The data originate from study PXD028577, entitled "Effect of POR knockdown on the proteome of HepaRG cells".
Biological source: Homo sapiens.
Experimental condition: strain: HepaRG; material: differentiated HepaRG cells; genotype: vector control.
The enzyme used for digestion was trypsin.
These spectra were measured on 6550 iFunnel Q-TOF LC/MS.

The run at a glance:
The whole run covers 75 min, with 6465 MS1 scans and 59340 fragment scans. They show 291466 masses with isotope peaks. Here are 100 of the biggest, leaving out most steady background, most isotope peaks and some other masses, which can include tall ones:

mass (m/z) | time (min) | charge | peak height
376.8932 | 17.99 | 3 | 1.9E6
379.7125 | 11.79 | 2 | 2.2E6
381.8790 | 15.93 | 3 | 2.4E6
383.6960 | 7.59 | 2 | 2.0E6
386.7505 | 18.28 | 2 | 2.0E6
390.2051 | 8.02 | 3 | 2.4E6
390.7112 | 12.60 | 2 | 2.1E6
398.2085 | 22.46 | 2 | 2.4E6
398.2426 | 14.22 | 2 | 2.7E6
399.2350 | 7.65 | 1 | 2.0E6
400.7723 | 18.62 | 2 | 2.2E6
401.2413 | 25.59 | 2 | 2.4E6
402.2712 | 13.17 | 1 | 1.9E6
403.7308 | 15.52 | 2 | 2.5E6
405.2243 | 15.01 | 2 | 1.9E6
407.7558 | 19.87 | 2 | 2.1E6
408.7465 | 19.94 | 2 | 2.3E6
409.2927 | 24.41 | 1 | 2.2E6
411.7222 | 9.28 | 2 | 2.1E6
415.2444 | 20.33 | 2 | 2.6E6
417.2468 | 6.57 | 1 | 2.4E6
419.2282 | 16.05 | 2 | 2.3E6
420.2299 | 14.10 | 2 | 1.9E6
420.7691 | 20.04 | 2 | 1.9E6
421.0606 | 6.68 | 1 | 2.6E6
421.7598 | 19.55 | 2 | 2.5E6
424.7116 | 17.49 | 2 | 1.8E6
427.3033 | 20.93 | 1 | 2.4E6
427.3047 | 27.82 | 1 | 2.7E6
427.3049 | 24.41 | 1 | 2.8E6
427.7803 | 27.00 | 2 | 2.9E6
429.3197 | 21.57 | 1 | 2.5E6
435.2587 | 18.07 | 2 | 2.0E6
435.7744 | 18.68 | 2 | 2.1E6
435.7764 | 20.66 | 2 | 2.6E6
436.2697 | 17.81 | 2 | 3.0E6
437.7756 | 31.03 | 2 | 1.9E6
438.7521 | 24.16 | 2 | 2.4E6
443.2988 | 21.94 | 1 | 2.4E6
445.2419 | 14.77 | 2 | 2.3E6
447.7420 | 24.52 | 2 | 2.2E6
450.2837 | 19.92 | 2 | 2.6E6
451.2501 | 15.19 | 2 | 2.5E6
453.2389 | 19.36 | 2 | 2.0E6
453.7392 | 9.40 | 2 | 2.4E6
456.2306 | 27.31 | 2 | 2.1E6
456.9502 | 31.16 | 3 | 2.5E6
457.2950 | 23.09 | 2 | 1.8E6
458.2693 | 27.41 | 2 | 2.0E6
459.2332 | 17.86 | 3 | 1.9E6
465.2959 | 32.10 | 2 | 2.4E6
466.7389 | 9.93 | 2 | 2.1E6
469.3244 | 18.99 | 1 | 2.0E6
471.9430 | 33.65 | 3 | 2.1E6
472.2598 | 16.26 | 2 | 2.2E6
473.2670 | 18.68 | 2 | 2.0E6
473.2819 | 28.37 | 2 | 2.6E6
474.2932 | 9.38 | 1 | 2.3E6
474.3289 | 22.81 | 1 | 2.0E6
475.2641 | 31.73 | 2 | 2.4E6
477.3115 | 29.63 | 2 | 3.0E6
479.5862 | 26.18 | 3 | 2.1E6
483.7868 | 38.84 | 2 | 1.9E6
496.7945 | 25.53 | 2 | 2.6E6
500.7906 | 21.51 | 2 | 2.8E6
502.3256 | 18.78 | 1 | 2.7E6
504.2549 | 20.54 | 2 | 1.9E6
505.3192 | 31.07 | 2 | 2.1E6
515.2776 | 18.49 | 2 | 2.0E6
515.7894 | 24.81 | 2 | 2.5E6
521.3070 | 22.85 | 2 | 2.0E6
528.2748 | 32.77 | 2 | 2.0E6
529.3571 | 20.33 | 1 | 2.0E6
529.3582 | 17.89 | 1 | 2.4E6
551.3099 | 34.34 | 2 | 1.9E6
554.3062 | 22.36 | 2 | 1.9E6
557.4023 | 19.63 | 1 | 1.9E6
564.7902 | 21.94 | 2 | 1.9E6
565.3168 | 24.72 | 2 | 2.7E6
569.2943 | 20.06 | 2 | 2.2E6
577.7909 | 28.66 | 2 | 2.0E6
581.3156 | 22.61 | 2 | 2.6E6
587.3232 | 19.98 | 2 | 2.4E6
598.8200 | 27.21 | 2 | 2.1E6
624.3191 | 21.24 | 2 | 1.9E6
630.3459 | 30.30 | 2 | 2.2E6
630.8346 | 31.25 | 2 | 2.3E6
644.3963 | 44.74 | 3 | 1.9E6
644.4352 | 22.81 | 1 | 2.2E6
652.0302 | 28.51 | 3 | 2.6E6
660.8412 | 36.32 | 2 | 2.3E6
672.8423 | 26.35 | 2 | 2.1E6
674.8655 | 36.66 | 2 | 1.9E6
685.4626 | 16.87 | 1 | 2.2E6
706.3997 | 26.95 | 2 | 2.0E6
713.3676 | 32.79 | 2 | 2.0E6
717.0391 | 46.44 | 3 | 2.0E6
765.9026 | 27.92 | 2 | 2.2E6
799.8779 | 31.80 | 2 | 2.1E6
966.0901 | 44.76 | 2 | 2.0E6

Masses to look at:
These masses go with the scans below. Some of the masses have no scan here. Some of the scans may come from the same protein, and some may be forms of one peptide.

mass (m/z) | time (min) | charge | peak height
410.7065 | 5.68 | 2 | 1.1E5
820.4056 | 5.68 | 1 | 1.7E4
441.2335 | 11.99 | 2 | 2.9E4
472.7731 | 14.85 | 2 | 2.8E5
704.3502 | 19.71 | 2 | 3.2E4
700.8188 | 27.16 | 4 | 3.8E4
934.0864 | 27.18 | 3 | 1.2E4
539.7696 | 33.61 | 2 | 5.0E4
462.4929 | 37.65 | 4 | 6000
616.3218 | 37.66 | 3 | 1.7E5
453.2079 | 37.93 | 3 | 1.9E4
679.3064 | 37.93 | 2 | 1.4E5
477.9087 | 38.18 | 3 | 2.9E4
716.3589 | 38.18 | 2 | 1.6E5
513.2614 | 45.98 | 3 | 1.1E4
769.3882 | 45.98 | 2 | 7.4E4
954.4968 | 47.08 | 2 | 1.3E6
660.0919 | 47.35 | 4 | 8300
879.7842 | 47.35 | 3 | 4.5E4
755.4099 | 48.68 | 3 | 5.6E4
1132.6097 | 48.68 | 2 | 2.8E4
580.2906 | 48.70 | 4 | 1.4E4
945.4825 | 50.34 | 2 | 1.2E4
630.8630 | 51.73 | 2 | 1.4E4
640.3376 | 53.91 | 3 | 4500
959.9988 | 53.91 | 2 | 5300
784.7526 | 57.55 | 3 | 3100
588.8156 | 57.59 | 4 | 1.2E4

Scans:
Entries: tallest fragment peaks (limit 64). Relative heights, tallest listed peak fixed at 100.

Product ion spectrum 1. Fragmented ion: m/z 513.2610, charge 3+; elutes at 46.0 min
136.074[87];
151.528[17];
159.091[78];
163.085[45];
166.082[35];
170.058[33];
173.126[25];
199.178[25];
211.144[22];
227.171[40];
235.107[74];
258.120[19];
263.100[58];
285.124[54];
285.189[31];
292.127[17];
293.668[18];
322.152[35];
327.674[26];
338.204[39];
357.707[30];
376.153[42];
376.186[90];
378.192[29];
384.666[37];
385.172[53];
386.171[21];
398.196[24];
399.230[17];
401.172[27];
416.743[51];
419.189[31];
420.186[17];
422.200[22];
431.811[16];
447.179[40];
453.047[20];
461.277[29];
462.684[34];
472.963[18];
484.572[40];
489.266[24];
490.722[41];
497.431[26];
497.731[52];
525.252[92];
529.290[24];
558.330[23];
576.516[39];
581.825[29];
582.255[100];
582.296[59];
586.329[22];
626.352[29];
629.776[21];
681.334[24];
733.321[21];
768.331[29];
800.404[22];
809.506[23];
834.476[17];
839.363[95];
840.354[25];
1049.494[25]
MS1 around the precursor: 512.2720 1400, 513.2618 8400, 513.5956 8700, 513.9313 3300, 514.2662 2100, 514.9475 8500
Proposed peptides:
  DFLIPIAWYEDR, secure, 99%
Protein: Homogentisate 1,2-dioxygenase (HGD, Q93099)
Matched peaks: immonium Y (136.074), immonium W (159.091), a2 (235.107), b2 (263.100), y5-NH3^2 (376.153), b3 (376.186), y5^2 (384.666), y3-H2O (401.172), y3 (419.189), y6^2 (420.186), b4 (489.266), y8^2 (525.252), y4 (582.255), b5 (586.329), y5 (768.331), y6 (839.363), y8 (1049.494)

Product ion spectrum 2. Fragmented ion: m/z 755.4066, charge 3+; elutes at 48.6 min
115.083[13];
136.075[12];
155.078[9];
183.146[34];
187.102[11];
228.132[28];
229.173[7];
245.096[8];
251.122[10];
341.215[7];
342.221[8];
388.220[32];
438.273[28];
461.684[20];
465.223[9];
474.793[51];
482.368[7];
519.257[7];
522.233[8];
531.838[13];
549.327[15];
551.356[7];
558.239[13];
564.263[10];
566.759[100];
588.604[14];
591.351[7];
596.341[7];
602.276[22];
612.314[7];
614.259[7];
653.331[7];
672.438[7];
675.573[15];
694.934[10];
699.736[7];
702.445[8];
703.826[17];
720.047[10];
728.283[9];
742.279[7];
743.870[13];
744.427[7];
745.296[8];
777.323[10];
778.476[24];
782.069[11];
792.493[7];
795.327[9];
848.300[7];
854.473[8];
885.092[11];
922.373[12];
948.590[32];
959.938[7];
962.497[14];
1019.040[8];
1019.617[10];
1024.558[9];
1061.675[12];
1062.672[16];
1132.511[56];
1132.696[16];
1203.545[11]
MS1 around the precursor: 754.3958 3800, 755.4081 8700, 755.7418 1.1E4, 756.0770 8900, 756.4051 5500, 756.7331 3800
Proposed peptides:
  LNLPINIIGLAPLC(cam)ENMPSGK, secure, 99%
Protein: Cytosol aminopeptidase (LAP3, P28838)
Matched peaks: b2 (228.132), b3 (341.215), y4 (388.220), b4 (438.273), y8^2 (461.684), y5 (519.257), b5 (551.356), y10-NH3^2 (558.239), y10^2 (566.759), y11^2 (602.276), int. PLC(cam)EN (614.259), y14^2 (743.870), int. PLC(cam)ENM (745.296), b7 (778.476), y8 (922.373), b9 (948.590), y18^2 (962.497), y19^2 (1019.040), b10 (1061.675), b10 13C (1062.672), y10 (1132.511), b11 (1132.696), y11 (1203.545)

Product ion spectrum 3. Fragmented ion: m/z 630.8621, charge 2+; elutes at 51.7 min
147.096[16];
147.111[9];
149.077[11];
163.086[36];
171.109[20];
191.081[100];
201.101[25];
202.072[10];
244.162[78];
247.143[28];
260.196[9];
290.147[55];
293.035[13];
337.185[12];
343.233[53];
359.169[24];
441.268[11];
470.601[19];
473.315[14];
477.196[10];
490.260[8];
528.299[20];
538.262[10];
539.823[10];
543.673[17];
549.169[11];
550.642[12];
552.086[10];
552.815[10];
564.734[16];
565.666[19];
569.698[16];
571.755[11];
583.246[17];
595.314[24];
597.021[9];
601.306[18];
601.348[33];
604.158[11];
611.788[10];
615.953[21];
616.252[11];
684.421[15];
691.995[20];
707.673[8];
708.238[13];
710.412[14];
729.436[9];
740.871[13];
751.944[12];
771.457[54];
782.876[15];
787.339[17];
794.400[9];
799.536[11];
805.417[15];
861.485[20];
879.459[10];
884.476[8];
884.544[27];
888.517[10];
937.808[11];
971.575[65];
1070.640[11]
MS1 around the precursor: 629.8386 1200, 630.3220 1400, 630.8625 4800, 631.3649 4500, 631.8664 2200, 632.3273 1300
Proposed peptides:
  (carb)-FVSISDLLVPK, probable, 85%
Protein: Rab GDP dissociation inhibitor beta (GDI2, P50395)
Matched peaks: y1 (147.111), a1 (163.086), b1 (191.081), y2 (244.162), b2 (290.147), y3 (343.233), b3-H2O (359.169), int. DLLV (441.268), b4 (490.260), y6 (684.421), y7 (771.457), b7 (805.417), y8 (884.544), y9 (971.575), y10 (1070.640)

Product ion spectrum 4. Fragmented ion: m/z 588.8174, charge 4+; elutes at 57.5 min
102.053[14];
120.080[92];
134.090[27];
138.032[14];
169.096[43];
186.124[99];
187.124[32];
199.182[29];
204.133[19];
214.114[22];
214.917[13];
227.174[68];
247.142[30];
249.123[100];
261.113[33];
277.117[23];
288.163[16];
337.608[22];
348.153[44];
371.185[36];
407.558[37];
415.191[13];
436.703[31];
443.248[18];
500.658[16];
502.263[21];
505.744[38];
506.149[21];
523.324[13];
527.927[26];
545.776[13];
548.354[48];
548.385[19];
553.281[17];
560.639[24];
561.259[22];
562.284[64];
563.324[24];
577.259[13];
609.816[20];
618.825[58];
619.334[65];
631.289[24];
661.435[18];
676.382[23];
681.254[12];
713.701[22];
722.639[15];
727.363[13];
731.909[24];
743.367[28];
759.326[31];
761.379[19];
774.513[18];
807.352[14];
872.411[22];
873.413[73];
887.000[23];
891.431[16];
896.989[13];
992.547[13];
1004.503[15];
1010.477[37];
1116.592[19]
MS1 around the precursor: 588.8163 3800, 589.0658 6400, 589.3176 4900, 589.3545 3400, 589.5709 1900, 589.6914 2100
Proposed peptides:
  NVFEALSELIILTASHC(cam)LHGK, probable, 90%
Protein: Lanosterol 14-alpha demethylase (CYP51A1, Q16850)
Matched peaks: immonium E (102.053), immonium F (120.080), a2 (186.124), y2 (204.133), b2 (214.114), int. FEA (348.153), int. LSEL (443.248), y9^2 (505.744), y10-H2O^2 (553.281), b5 (561.259), y10^2 (562.284), y11-H2O^2 (609.816), y11^2 (618.825), y13^2 (731.909), b7-H2O (743.367), b7 (761.379), b8-H2O (872.411), y9 (1010.477), b10 (1116.592)

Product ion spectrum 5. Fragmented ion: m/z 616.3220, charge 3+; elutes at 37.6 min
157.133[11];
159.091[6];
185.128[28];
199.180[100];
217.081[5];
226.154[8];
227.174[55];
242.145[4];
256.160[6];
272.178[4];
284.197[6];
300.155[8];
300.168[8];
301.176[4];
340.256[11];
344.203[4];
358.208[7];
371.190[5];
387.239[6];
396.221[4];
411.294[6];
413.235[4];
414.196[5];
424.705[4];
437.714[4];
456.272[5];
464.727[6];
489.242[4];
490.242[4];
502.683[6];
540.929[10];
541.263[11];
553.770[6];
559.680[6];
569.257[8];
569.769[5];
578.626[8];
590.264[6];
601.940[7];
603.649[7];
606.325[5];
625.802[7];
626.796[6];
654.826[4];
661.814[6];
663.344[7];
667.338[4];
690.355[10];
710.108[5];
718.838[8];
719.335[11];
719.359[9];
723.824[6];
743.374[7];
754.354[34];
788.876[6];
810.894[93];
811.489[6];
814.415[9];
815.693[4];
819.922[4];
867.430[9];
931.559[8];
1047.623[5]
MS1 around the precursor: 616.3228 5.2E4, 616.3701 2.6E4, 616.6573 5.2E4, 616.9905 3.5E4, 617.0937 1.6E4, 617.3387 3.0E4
Proposed peptides:
  LILADALC(cam)YAHTFNPK, secure, 99%
Protein: Cytosol aminopeptidase (LAP3, P28838)
Matched peaks: int. LA-CO (157.133), int. LA (185.128), a2 (199.180), y2-H2O (226.154), b2 (227.174), int. LAD (300.155), b3 (340.256), y3 (358.208), int. LADA (371.190), b4 (411.294), int. ILAD (413.235), y8^2 (489.242), y14^3 (540.929), y14^3 13C (541.263), y9^2 (569.257), y15^3 (578.626), y5 (606.325), y10^2 (625.802), y12^2 (718.838), y12^2 13C (719.335), y6 (743.374), y13^2 (754.354), y14^2 (810.894), y7 (814.415), y15^2 (867.430)

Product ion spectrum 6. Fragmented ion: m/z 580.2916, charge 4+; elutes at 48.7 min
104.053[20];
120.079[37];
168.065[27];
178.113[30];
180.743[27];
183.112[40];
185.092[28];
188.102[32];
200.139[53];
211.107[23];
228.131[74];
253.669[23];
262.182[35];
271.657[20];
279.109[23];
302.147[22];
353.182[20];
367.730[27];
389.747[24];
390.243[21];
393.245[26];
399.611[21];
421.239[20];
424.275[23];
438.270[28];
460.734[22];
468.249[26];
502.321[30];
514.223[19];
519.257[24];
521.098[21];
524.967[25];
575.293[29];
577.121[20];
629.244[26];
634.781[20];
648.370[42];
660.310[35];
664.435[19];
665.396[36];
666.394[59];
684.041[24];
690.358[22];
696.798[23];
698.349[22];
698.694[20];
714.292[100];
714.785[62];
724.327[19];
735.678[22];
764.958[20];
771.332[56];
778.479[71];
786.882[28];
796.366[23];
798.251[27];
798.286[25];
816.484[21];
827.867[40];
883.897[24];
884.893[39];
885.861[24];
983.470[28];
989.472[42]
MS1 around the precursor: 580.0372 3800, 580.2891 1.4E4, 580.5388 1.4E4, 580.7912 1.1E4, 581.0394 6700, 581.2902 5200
Proposed peptides:
  LNLPINIIGLAPLC(cam)ENM(ox)PSGK with a calcium ion in place of two protons (+37.947 Da) (unlocalised), uncertain, 40%
Protein: Cytosol aminopeptidase (LAP3, P28838), if the peptide is right
Matched peaks: immonium M (104.053), a2 (200.139), b2-NH3 (211.107), b2 (228.131), b4-NH3 (421.239), b4 (438.270), y11^2 (629.244), b6-NH3 (648.370), b6 (665.396), y13^2 (714.292), b7 (778.479), y18^2 (989.472)

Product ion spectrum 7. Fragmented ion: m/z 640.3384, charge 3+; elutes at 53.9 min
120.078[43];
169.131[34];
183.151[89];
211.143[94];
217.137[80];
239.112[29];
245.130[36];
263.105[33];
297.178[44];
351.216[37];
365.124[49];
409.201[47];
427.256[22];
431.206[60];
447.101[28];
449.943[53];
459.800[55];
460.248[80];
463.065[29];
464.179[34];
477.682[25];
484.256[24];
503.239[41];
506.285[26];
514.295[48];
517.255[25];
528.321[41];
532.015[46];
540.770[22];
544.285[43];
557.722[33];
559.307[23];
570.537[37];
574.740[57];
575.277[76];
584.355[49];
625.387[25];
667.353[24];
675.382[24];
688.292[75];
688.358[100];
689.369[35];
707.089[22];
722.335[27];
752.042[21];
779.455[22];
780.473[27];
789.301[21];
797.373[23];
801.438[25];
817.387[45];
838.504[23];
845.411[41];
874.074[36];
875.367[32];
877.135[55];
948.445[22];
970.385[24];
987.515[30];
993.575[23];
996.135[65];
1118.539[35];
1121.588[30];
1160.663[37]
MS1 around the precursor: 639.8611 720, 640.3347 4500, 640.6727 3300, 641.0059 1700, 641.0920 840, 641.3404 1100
Proposed peptides:
  LMWLFGC(cam)PLLLDDVAR, probable, 90%
Protein: Phosphoribosylformylglycinamidine synthase (PFAS, O15067)
Matched peaks: immonium F (120.078), a2 (217.137), b2 (245.130), int. FGC(cam) (365.124), b3 (431.206), y4 (460.248), int. C(cam)PLL (484.256), y9^2 (506.285), b4 (544.285), y5 (575.277), y6 (688.358), y7 (801.438), y9-H2O (993.575), b9 (1118.539)

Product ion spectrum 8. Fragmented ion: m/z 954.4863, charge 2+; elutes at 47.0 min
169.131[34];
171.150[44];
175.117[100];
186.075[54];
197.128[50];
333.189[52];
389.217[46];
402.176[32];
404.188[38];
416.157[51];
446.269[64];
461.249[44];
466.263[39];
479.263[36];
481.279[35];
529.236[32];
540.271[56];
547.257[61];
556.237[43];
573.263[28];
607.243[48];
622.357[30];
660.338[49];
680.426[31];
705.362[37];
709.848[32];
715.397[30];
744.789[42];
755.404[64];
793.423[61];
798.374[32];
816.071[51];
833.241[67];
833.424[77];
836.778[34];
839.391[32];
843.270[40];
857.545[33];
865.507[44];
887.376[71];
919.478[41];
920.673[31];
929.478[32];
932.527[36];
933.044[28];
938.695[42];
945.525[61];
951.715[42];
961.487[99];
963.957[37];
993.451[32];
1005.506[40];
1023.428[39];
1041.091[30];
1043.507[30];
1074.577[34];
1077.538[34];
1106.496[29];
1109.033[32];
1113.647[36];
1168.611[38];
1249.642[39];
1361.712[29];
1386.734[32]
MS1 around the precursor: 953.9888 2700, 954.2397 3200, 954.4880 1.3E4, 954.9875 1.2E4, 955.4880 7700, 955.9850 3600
Proposed peptides:
  (carb)-GMTTLLSSLGAQC(cam)VIASR, favoured, 80%
Protein: 2,4-dienoyl-CoA reductase [(3E)-enoyl-CoA-producing], mitochondrial (DECR1, Q16698), if the peptide is right
Matched peaks: y1 (175.117), y3 (333.189), b4-H2O (416.157), y4 (446.269), b5-H2O (529.236), b5 (547.257), b6 (660.338), y6 (705.362), y7 (833.424), b9-H2O (929.478), y9 (961.487), y10 (1074.577), y13 (1361.712)

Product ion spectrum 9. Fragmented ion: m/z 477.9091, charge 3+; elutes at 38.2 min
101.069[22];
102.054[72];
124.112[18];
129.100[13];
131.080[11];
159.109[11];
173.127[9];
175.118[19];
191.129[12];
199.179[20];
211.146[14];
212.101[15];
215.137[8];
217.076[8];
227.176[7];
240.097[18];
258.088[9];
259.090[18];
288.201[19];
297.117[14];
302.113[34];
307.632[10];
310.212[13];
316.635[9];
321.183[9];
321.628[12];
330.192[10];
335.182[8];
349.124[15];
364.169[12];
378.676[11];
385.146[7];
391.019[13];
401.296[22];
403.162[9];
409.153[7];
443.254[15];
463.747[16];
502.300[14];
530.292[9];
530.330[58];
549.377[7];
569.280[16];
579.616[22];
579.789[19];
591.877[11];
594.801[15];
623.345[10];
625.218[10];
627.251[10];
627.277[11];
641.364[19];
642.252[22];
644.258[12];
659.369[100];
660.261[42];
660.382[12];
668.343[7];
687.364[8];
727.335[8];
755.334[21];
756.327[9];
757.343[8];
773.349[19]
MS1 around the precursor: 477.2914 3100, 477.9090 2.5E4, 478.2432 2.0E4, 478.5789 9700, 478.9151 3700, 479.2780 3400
Proposed peptides:
  EQWDTIEELIR, secure, 99%
Protein: 2,4-dienoyl-CoA reductase [(3E)-enoyl-CoA-producing], mitochondrial (DECR1, Q16698)
Matched peaks: immonium Q (101.069), a1 (102.054), y1 (175.118), int. LI-CO (199.179), int. TI (215.137), int. LI (227.176), b2-H2O (240.097), int. EE (259.090), y2 (288.201), int. WD (302.113), y5-H2O^2 (321.183), y5^2 (330.192), int. WDT (403.162), y4 (530.330), y5-H2O (641.364), b5-H2O (642.252), y5 (659.369), b5 (660.261), b6-H2O (755.334), b6-NH3 (756.327), b6 (773.349)

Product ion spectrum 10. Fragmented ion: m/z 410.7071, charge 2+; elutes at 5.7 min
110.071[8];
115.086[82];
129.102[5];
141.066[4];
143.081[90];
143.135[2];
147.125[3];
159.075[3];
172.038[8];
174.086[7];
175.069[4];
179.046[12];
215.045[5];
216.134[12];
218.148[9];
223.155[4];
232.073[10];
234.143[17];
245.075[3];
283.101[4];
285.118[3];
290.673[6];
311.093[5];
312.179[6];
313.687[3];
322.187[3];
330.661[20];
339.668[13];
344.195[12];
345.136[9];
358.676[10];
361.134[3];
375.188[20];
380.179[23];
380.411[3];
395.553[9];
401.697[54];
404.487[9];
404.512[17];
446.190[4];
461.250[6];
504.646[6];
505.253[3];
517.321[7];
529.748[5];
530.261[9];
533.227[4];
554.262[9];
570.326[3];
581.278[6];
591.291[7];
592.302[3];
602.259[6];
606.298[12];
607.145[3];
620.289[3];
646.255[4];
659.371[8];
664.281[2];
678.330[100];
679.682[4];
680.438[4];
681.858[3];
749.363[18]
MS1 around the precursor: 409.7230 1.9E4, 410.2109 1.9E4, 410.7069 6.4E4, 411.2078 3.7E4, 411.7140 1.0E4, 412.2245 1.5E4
Proposed peptides:
  AASDELSK, secure, 98%
Protein: Vinculin (VCL, P18206)
Matched peaks: a2 (115.086), y1-H2O (129.102), int. AS-H2O (141.066), b2 (143.081), int. AS (159.075), y2-H2O (216.134), y2 (234.143), int. DE (245.075), y6-H2O^2 (330.661), y6^2 (339.668), b4 (345.136), y7^2 (375.188), parent-H2O^2 (401.697), y5 (591.291), y6 (678.330), y7 (749.363)

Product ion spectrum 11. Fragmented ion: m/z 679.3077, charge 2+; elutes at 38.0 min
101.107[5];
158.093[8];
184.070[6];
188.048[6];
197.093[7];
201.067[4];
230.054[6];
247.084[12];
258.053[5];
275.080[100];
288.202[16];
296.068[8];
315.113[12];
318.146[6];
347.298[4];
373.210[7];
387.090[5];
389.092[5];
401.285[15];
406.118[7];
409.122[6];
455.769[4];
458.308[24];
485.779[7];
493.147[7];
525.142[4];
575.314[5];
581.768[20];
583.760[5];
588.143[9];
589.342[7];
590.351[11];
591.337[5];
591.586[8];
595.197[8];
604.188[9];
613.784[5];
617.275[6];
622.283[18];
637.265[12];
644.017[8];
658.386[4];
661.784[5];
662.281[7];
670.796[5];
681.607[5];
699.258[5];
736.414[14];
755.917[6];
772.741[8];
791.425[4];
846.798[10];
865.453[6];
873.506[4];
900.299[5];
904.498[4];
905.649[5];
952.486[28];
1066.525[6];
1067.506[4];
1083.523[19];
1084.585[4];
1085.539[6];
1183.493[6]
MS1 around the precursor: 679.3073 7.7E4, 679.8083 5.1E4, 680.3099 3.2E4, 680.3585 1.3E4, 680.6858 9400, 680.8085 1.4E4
Proposed peptides:
  NC(cam)MSEFMGLIR, secure, 99%
Protein: Homogentisate 1,2-dioxygenase (HGD, Q93099)
Matched peaks: y1-NH3 (158.093), a2 (247.084), b2-NH3 (258.053), b2 (275.080), y2 (288.202), b3-NH3 (389.092), y3 (401.285), b3 (406.118), y4 (458.308), b4 (493.147), y5 (589.342), b5-H2O (604.188), y10^2 (622.283), parent-NH3^2 (670.796), y6 (736.414), y7 (865.453), b7 (900.299), y8 (952.486), y9 (1083.523), b10 (1183.493)

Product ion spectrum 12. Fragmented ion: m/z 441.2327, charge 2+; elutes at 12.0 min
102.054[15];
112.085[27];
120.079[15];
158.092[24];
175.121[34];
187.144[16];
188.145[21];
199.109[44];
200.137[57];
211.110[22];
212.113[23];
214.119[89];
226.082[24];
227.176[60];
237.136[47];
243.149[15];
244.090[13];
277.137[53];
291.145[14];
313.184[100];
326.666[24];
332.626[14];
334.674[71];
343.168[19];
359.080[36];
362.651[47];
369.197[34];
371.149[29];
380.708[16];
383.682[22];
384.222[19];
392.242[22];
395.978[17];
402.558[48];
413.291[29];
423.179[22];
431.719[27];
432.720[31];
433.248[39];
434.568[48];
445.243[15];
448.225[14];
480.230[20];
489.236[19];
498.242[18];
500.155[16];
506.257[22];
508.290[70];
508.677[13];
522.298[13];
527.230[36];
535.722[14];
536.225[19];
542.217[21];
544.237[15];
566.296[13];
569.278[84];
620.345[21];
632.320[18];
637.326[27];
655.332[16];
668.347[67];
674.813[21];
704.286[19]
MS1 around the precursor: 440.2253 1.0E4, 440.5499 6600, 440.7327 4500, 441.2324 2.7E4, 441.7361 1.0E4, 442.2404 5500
Proposed peptides:
  (carb)-GLVAEGHR, probable, 85%
Protein: Vinculin (VCL, P18206)
Matched peaks: immonium E (102.054), immonium R-NH3 (112.085), y1-NH3 (158.092), y1 (175.121), b2 (214.119), b3 (313.184), y6^2 (334.674), y3 (369.197), b4 (384.222), parent-NH3^2 (432.720), y4-H2O (480.230), y4 (498.242), y5 (569.278), y6 (668.347)

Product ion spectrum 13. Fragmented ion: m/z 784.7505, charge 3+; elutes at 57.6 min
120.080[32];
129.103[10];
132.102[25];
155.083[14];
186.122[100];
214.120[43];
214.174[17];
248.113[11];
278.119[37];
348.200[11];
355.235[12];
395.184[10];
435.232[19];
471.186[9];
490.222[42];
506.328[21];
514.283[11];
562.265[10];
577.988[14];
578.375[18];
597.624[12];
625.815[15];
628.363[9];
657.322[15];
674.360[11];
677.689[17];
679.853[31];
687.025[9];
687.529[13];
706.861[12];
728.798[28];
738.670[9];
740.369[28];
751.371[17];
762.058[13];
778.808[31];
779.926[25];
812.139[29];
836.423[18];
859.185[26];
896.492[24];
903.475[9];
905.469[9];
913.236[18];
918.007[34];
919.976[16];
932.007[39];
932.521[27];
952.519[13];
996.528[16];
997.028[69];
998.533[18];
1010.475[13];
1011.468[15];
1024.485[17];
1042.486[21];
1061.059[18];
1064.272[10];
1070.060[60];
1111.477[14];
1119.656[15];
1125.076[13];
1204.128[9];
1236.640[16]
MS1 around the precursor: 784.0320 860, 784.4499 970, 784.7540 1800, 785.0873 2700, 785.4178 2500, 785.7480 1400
Proposed peptides:
  NVFEALSELIILTASHC(cam)LHGK, probable, 90%
Protein: Lanosterol 14-alpha demethylase (CYP51A1, Q16850)
Matched peaks: immonium F (120.080), y1-H2O (129.103), a2 (186.122), b2 (214.120), b4 (490.222), b6-NH3 (657.322), b6 (674.360), y6 (751.371), y16^2 (896.492), y17^2 (932.007), y18^2 (996.528), y9 (1010.475), y19-H2O^2 (1061.059), y19^2 (1070.060), y11 (1236.640)

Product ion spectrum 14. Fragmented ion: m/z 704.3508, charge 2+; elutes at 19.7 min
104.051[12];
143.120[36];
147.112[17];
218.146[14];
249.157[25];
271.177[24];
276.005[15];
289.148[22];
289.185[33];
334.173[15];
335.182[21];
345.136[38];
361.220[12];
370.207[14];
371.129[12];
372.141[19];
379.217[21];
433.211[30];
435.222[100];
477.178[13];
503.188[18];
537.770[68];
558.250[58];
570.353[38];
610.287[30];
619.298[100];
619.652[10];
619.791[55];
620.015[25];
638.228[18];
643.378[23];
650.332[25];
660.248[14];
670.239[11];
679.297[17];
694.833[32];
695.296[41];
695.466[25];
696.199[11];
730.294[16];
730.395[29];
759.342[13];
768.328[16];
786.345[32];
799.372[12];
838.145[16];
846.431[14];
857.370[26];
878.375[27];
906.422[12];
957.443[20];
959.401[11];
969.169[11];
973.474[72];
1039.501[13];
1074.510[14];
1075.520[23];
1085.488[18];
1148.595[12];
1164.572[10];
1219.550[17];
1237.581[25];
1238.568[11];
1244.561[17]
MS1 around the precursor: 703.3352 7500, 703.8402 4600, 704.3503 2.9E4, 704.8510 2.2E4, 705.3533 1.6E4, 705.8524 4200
Proposed peptides:
  AVYTQDC(cam)PLAAAK, secure, 99%
Protein: Alanine--tRNA ligase, cytoplasmic (AARS1, P49588)
Matched peaks: a2 (143.120), y1 (147.112), y2 (218.146), y3-H2O (271.177), y3 (289.185), b3 (334.173), int. TQD (345.136), b4 (435.222), y10^2 (537.770), y6 (570.353), y11-H2O^2 (610.287), y11^2 (619.298), y7 (730.395), y9 (973.474), y10 (1074.510), y11-H2O (1219.550), y11 (1237.581), b12-NH3 (1244.561)

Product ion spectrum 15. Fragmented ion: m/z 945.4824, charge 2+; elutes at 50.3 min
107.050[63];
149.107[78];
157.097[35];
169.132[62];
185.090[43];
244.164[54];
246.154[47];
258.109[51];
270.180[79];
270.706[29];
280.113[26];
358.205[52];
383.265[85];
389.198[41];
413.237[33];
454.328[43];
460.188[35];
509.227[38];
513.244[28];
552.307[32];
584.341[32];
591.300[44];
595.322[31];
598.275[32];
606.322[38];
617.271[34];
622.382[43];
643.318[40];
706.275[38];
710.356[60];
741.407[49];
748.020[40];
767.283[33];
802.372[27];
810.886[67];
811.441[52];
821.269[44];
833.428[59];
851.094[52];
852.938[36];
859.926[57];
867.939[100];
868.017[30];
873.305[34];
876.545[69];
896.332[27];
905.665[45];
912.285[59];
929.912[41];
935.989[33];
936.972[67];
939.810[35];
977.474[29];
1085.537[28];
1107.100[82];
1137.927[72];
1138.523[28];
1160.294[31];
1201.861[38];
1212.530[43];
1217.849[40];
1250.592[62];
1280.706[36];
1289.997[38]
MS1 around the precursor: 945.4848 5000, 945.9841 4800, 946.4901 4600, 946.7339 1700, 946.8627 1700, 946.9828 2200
Relative to scan 5, the neutral mass is about 43.01 Da heavier. Recurring here: that scan's y3, y5 and y14^2. Moved by the same mass: scan 5's b2 to 270.180, b3 to 383.265.
Proposed peptides:
  (carb)-LILADALC(cam)YAHTFNPK, favoured, 80%
Protein: Cytosol aminopeptidase (LAP3, P28838), if the peptide is right
Matched peaks: b1 (157.097), y2 (244.164), int. ADA (258.109), b2 (270.180), y3 (358.205), b3 (383.265), int. ILAD (413.237), y5 (606.322), y14-NH3^2 (802.372), y14^2 (810.886), parent-NH3^2 (936.972), y8 (977.474), y10 (1250.592)

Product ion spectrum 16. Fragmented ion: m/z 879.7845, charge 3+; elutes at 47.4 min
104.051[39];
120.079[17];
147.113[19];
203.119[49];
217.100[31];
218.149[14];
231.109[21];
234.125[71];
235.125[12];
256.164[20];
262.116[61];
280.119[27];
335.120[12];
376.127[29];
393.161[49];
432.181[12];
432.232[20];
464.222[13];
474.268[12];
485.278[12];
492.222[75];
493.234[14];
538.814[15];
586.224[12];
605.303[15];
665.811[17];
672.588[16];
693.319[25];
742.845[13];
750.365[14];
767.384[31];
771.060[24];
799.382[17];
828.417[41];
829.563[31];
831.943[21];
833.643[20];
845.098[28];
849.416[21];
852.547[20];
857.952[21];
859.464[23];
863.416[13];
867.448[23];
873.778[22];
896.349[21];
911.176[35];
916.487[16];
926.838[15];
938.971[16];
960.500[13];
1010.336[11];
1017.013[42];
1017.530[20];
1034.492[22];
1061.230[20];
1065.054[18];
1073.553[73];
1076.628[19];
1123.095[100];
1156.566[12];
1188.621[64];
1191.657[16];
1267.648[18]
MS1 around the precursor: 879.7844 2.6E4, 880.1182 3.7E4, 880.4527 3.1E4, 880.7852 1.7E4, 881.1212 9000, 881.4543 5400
Proposed peptides:
  NFMVINSVAFDHADPSIFTVLTAK, probable, 90%
Protein: Homogentisate 1,2-dioxygenase (HGD, Q93099)
Matched peaks: immonium M (104.051), immonium F (120.079), y1 (147.113), y2 (218.149), a2 (234.125), b2 (262.116), b3-NH3 (376.127), b3 (393.161), b4 (492.222), y10^2 (538.814), b5 (605.303), y16-H2O^2 (857.952), parent-H2O^3 (873.778), y17^2 (916.487), y19^2 (1017.013), y20-NH3^2 (1065.054), y20^2 (1073.553), y10 (1076.628), y21^2 (1123.095), y22^2 (1188.621), y11 (1191.657)

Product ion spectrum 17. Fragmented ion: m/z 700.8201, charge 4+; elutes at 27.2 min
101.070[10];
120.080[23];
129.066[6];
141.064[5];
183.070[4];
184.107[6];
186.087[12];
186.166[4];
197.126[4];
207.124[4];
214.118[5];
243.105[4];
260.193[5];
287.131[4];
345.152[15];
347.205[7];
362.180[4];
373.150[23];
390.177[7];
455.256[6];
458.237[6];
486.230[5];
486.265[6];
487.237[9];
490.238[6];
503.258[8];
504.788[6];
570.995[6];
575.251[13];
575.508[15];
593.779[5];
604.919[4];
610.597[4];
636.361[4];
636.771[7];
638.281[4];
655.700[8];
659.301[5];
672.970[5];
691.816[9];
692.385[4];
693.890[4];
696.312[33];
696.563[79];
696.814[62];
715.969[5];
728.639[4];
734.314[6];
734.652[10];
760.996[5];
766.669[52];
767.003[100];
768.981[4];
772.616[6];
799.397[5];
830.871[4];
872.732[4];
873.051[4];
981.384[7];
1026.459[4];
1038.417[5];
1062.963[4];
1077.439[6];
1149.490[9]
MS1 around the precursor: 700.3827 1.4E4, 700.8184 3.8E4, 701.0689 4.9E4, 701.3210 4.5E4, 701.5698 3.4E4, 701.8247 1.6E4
Proposed peptides:
  QGGFLPGGGSLHSTMTPHGPDADC(cam)FEK, probable, 90%
Protein: Homogentisate 1,2-dioxygenase (HGD, Q93099)
Matched peaks: a1 (101.070), immonium F (120.080), b2 (186.087), b3 (243.105), a4 (362.180), b4-NH3 (373.150), b4 (390.177), b5-NH3 (486.230), b5 (503.258), y16^3 (610.597), y11^2 (636.771), y19^3 (696.312), parent-NH3^4 (696.563), parent-NH3^4 13C (696.814), y21^3 (734.314), y21^3 13C (734.652), y22^3 (766.669), y22^3 13C (767.003), y8 (981.384), y9 (1038.417), y22^2 (1149.490)

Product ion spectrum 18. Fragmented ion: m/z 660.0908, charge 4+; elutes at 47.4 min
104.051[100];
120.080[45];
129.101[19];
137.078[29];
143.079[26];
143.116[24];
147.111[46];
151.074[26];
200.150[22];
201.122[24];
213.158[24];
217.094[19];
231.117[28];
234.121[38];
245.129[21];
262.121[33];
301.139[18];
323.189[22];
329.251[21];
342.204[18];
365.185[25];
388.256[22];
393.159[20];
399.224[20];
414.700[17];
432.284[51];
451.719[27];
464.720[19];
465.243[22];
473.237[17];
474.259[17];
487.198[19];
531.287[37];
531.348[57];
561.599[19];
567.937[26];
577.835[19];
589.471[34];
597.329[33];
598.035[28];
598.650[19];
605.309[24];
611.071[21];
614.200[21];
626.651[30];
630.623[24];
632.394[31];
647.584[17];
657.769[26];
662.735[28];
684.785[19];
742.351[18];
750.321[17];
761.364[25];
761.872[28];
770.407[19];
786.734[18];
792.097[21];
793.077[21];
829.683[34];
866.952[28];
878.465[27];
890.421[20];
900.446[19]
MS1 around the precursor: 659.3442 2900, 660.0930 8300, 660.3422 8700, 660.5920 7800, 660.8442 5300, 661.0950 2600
The same neutral mass as scan 16, at another charge and at about the same time. Shared peaks include that scan's b2, b3, b5 and y1.
Proposed peptides:
  NFMVINSVAFDHADPSIFTVLTAK, probable, 90%
Protein: Homogentisate 1,2-dioxygenase (HGD, Q93099)
Matched peaks: immonium M (104.051), immonium F (120.080), y1-H2O (129.101), y1 (147.111), y2-NH3 (201.122), a2 (234.121), b2 (262.121), b3 (393.159), y4 (432.284), y5 (531.348), b5 (605.309), y6 (632.394), y16^2 (866.952)

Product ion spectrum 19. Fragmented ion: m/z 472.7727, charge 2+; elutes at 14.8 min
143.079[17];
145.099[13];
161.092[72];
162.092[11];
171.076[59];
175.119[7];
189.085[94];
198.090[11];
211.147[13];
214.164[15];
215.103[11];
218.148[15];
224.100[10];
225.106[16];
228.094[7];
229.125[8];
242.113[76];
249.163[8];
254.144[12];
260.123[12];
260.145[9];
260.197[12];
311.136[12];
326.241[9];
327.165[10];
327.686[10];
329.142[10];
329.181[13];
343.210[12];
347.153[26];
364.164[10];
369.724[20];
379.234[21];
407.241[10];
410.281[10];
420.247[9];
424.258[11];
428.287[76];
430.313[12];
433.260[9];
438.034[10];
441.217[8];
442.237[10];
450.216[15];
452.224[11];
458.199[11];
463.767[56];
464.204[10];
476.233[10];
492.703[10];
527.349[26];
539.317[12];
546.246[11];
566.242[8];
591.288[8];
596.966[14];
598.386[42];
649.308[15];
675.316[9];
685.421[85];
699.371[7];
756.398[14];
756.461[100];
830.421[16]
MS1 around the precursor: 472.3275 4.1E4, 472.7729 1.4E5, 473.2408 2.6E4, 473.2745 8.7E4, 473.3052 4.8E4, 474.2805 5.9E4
Proposed peptides:
  TSARTRPR, uncertain, 55%
Protein: Isoform 2 of Immediate early response gene 5-like protein (IER5L, Q5T953-2), if the peptide is right
Matched peaks: a2 (161.092), b2-H2O (171.076), y1 (175.119), b2 (189.085), b3-H2O (242.113), b3 (260.123), y5^2 (343.210), y6-H2O^2 (369.724), parent-H2O^2 (463.767), y5 (685.421), y6 (756.461)

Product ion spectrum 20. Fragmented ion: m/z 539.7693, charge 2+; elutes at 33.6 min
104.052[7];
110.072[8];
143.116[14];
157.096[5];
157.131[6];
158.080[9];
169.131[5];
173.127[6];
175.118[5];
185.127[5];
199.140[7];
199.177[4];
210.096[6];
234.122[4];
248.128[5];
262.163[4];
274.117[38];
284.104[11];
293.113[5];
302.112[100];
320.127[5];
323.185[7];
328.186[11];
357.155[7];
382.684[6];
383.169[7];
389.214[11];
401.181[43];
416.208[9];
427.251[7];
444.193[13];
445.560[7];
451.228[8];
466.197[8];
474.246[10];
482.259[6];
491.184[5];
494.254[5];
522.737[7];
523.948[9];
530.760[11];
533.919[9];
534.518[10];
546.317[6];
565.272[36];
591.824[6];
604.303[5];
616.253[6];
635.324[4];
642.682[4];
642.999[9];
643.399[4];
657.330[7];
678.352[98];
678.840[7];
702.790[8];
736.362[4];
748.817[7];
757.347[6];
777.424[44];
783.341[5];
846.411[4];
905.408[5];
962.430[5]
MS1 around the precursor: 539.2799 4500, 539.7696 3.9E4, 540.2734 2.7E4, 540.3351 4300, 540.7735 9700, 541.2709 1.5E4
Proposed peptides:
  DWVLNEFR, secure, 99%
Protein: Probable ATP-dependent RNA helicase DDX17 (DDX17, Q92841)
Matched peaks: y1 (175.118), a2 (274.117), b2-H2O (284.104), b2 (302.112), b3-H2O (383.169), y6^2 (389.214), b3 (401.181), y3 (451.228), y7^2 (482.259), parent-H2O^2 (530.760), y4 (565.272), y5 (678.352), b6 (757.347), y6 (777.424)

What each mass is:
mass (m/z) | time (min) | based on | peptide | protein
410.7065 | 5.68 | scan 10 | AASDELSK | VCL
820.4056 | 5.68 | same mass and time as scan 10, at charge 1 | AASDELSK | VCL
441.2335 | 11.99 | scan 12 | (carb)-GLVAEGHR | VCL
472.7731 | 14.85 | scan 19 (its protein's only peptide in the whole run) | TSARTRPR (uncertain) | IER5L, if the peptide is right (rests on one peptide)
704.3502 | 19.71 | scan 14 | AVYTQDC(cam)PLAAAK | AARS1
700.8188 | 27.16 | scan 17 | QGGFLPGGGSLHSTMTPHGPDADC(cam)FEK | HGD
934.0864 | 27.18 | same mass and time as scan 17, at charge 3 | QGGFLPGGGSLHSTMTPHGPDADC(cam)FEK | HGD
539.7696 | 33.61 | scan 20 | DWVLNEFR | DDX17
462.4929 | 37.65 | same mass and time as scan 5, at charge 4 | LILADALC(cam)YAHTFNPK | LAP3
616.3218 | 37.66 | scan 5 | LILADALC(cam)YAHTFNPK | LAP3
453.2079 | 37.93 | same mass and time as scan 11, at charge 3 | NC(cam)MSEFMGLIR | HGD
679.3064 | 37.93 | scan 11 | NC(cam)MSEFMGLIR | HGD
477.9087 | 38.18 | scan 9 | EQWDTIEELIR | DECR1
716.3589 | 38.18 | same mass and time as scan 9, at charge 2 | EQWDTIEELIR | DECR1
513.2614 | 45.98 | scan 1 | DFLIPIAWYEDR | HGD
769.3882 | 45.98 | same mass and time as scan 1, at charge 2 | DFLIPIAWYEDR | HGD
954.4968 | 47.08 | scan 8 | (carb)-GMTTLLSSLGAQC(cam)VIASR (uncertain) | DECR1, if the peptide is right
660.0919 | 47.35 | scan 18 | NFMVINSVAFDHADPSIFTVLTAK | HGD
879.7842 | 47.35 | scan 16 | NFMVINSVAFDHADPSIFTVLTAK | HGD
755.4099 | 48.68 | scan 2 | LNLPINIIGLAPLC(cam)ENMPSGK | LAP3
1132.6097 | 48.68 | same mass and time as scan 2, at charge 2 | LNLPINIIGLAPLC(cam)ENMPSGK | LAP3
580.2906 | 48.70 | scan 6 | LNLPINIIGLAPLC(cam)ENM(ox)PSGK plus a calcium ion in place of two protons (+37.947 Da), site not determined (only a guess) | LAP3, if the peptide is right
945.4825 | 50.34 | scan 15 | (carb)-LILADALC(cam)YAHTFNPK (uncertain) | LAP3, if the peptide is right
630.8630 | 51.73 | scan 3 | (carb)-FVSISDLLVPK | GDI2
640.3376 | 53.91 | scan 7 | LMWLFGC(cam)PLLLDDVAR | PFAS
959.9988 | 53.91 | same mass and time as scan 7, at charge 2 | LMWLFGC(cam)PLLLDDVAR | PFAS
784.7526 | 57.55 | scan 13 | NVFEALSELIILTASHC(cam)LHGK | CYP51A1
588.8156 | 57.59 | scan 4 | NVFEALSELIILTASHC(cam)LHGK | CYP51A1

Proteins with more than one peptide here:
- Scans 1, 11, 16, 17 and 18: 4 peptides of Homogentisate 1,2-dioxygenase (HGD, Q93099). These scans cover residues 226-237, 281-304, 337-347 and 354-380 of its 445 residues.
- Scans 2 and 5: 2 peptides of Cytosol aminopeptidase (LAP3, P28838). These scans cover residues 322-342 and 369-384 of its 519 residues. Scans 6 and 15 may belong here too.
- Scans 10 and 12: 2 peptides of Vinculin (VCL, P18206). These scans cover residues 521-528 and 785-792 of its 1134 residues.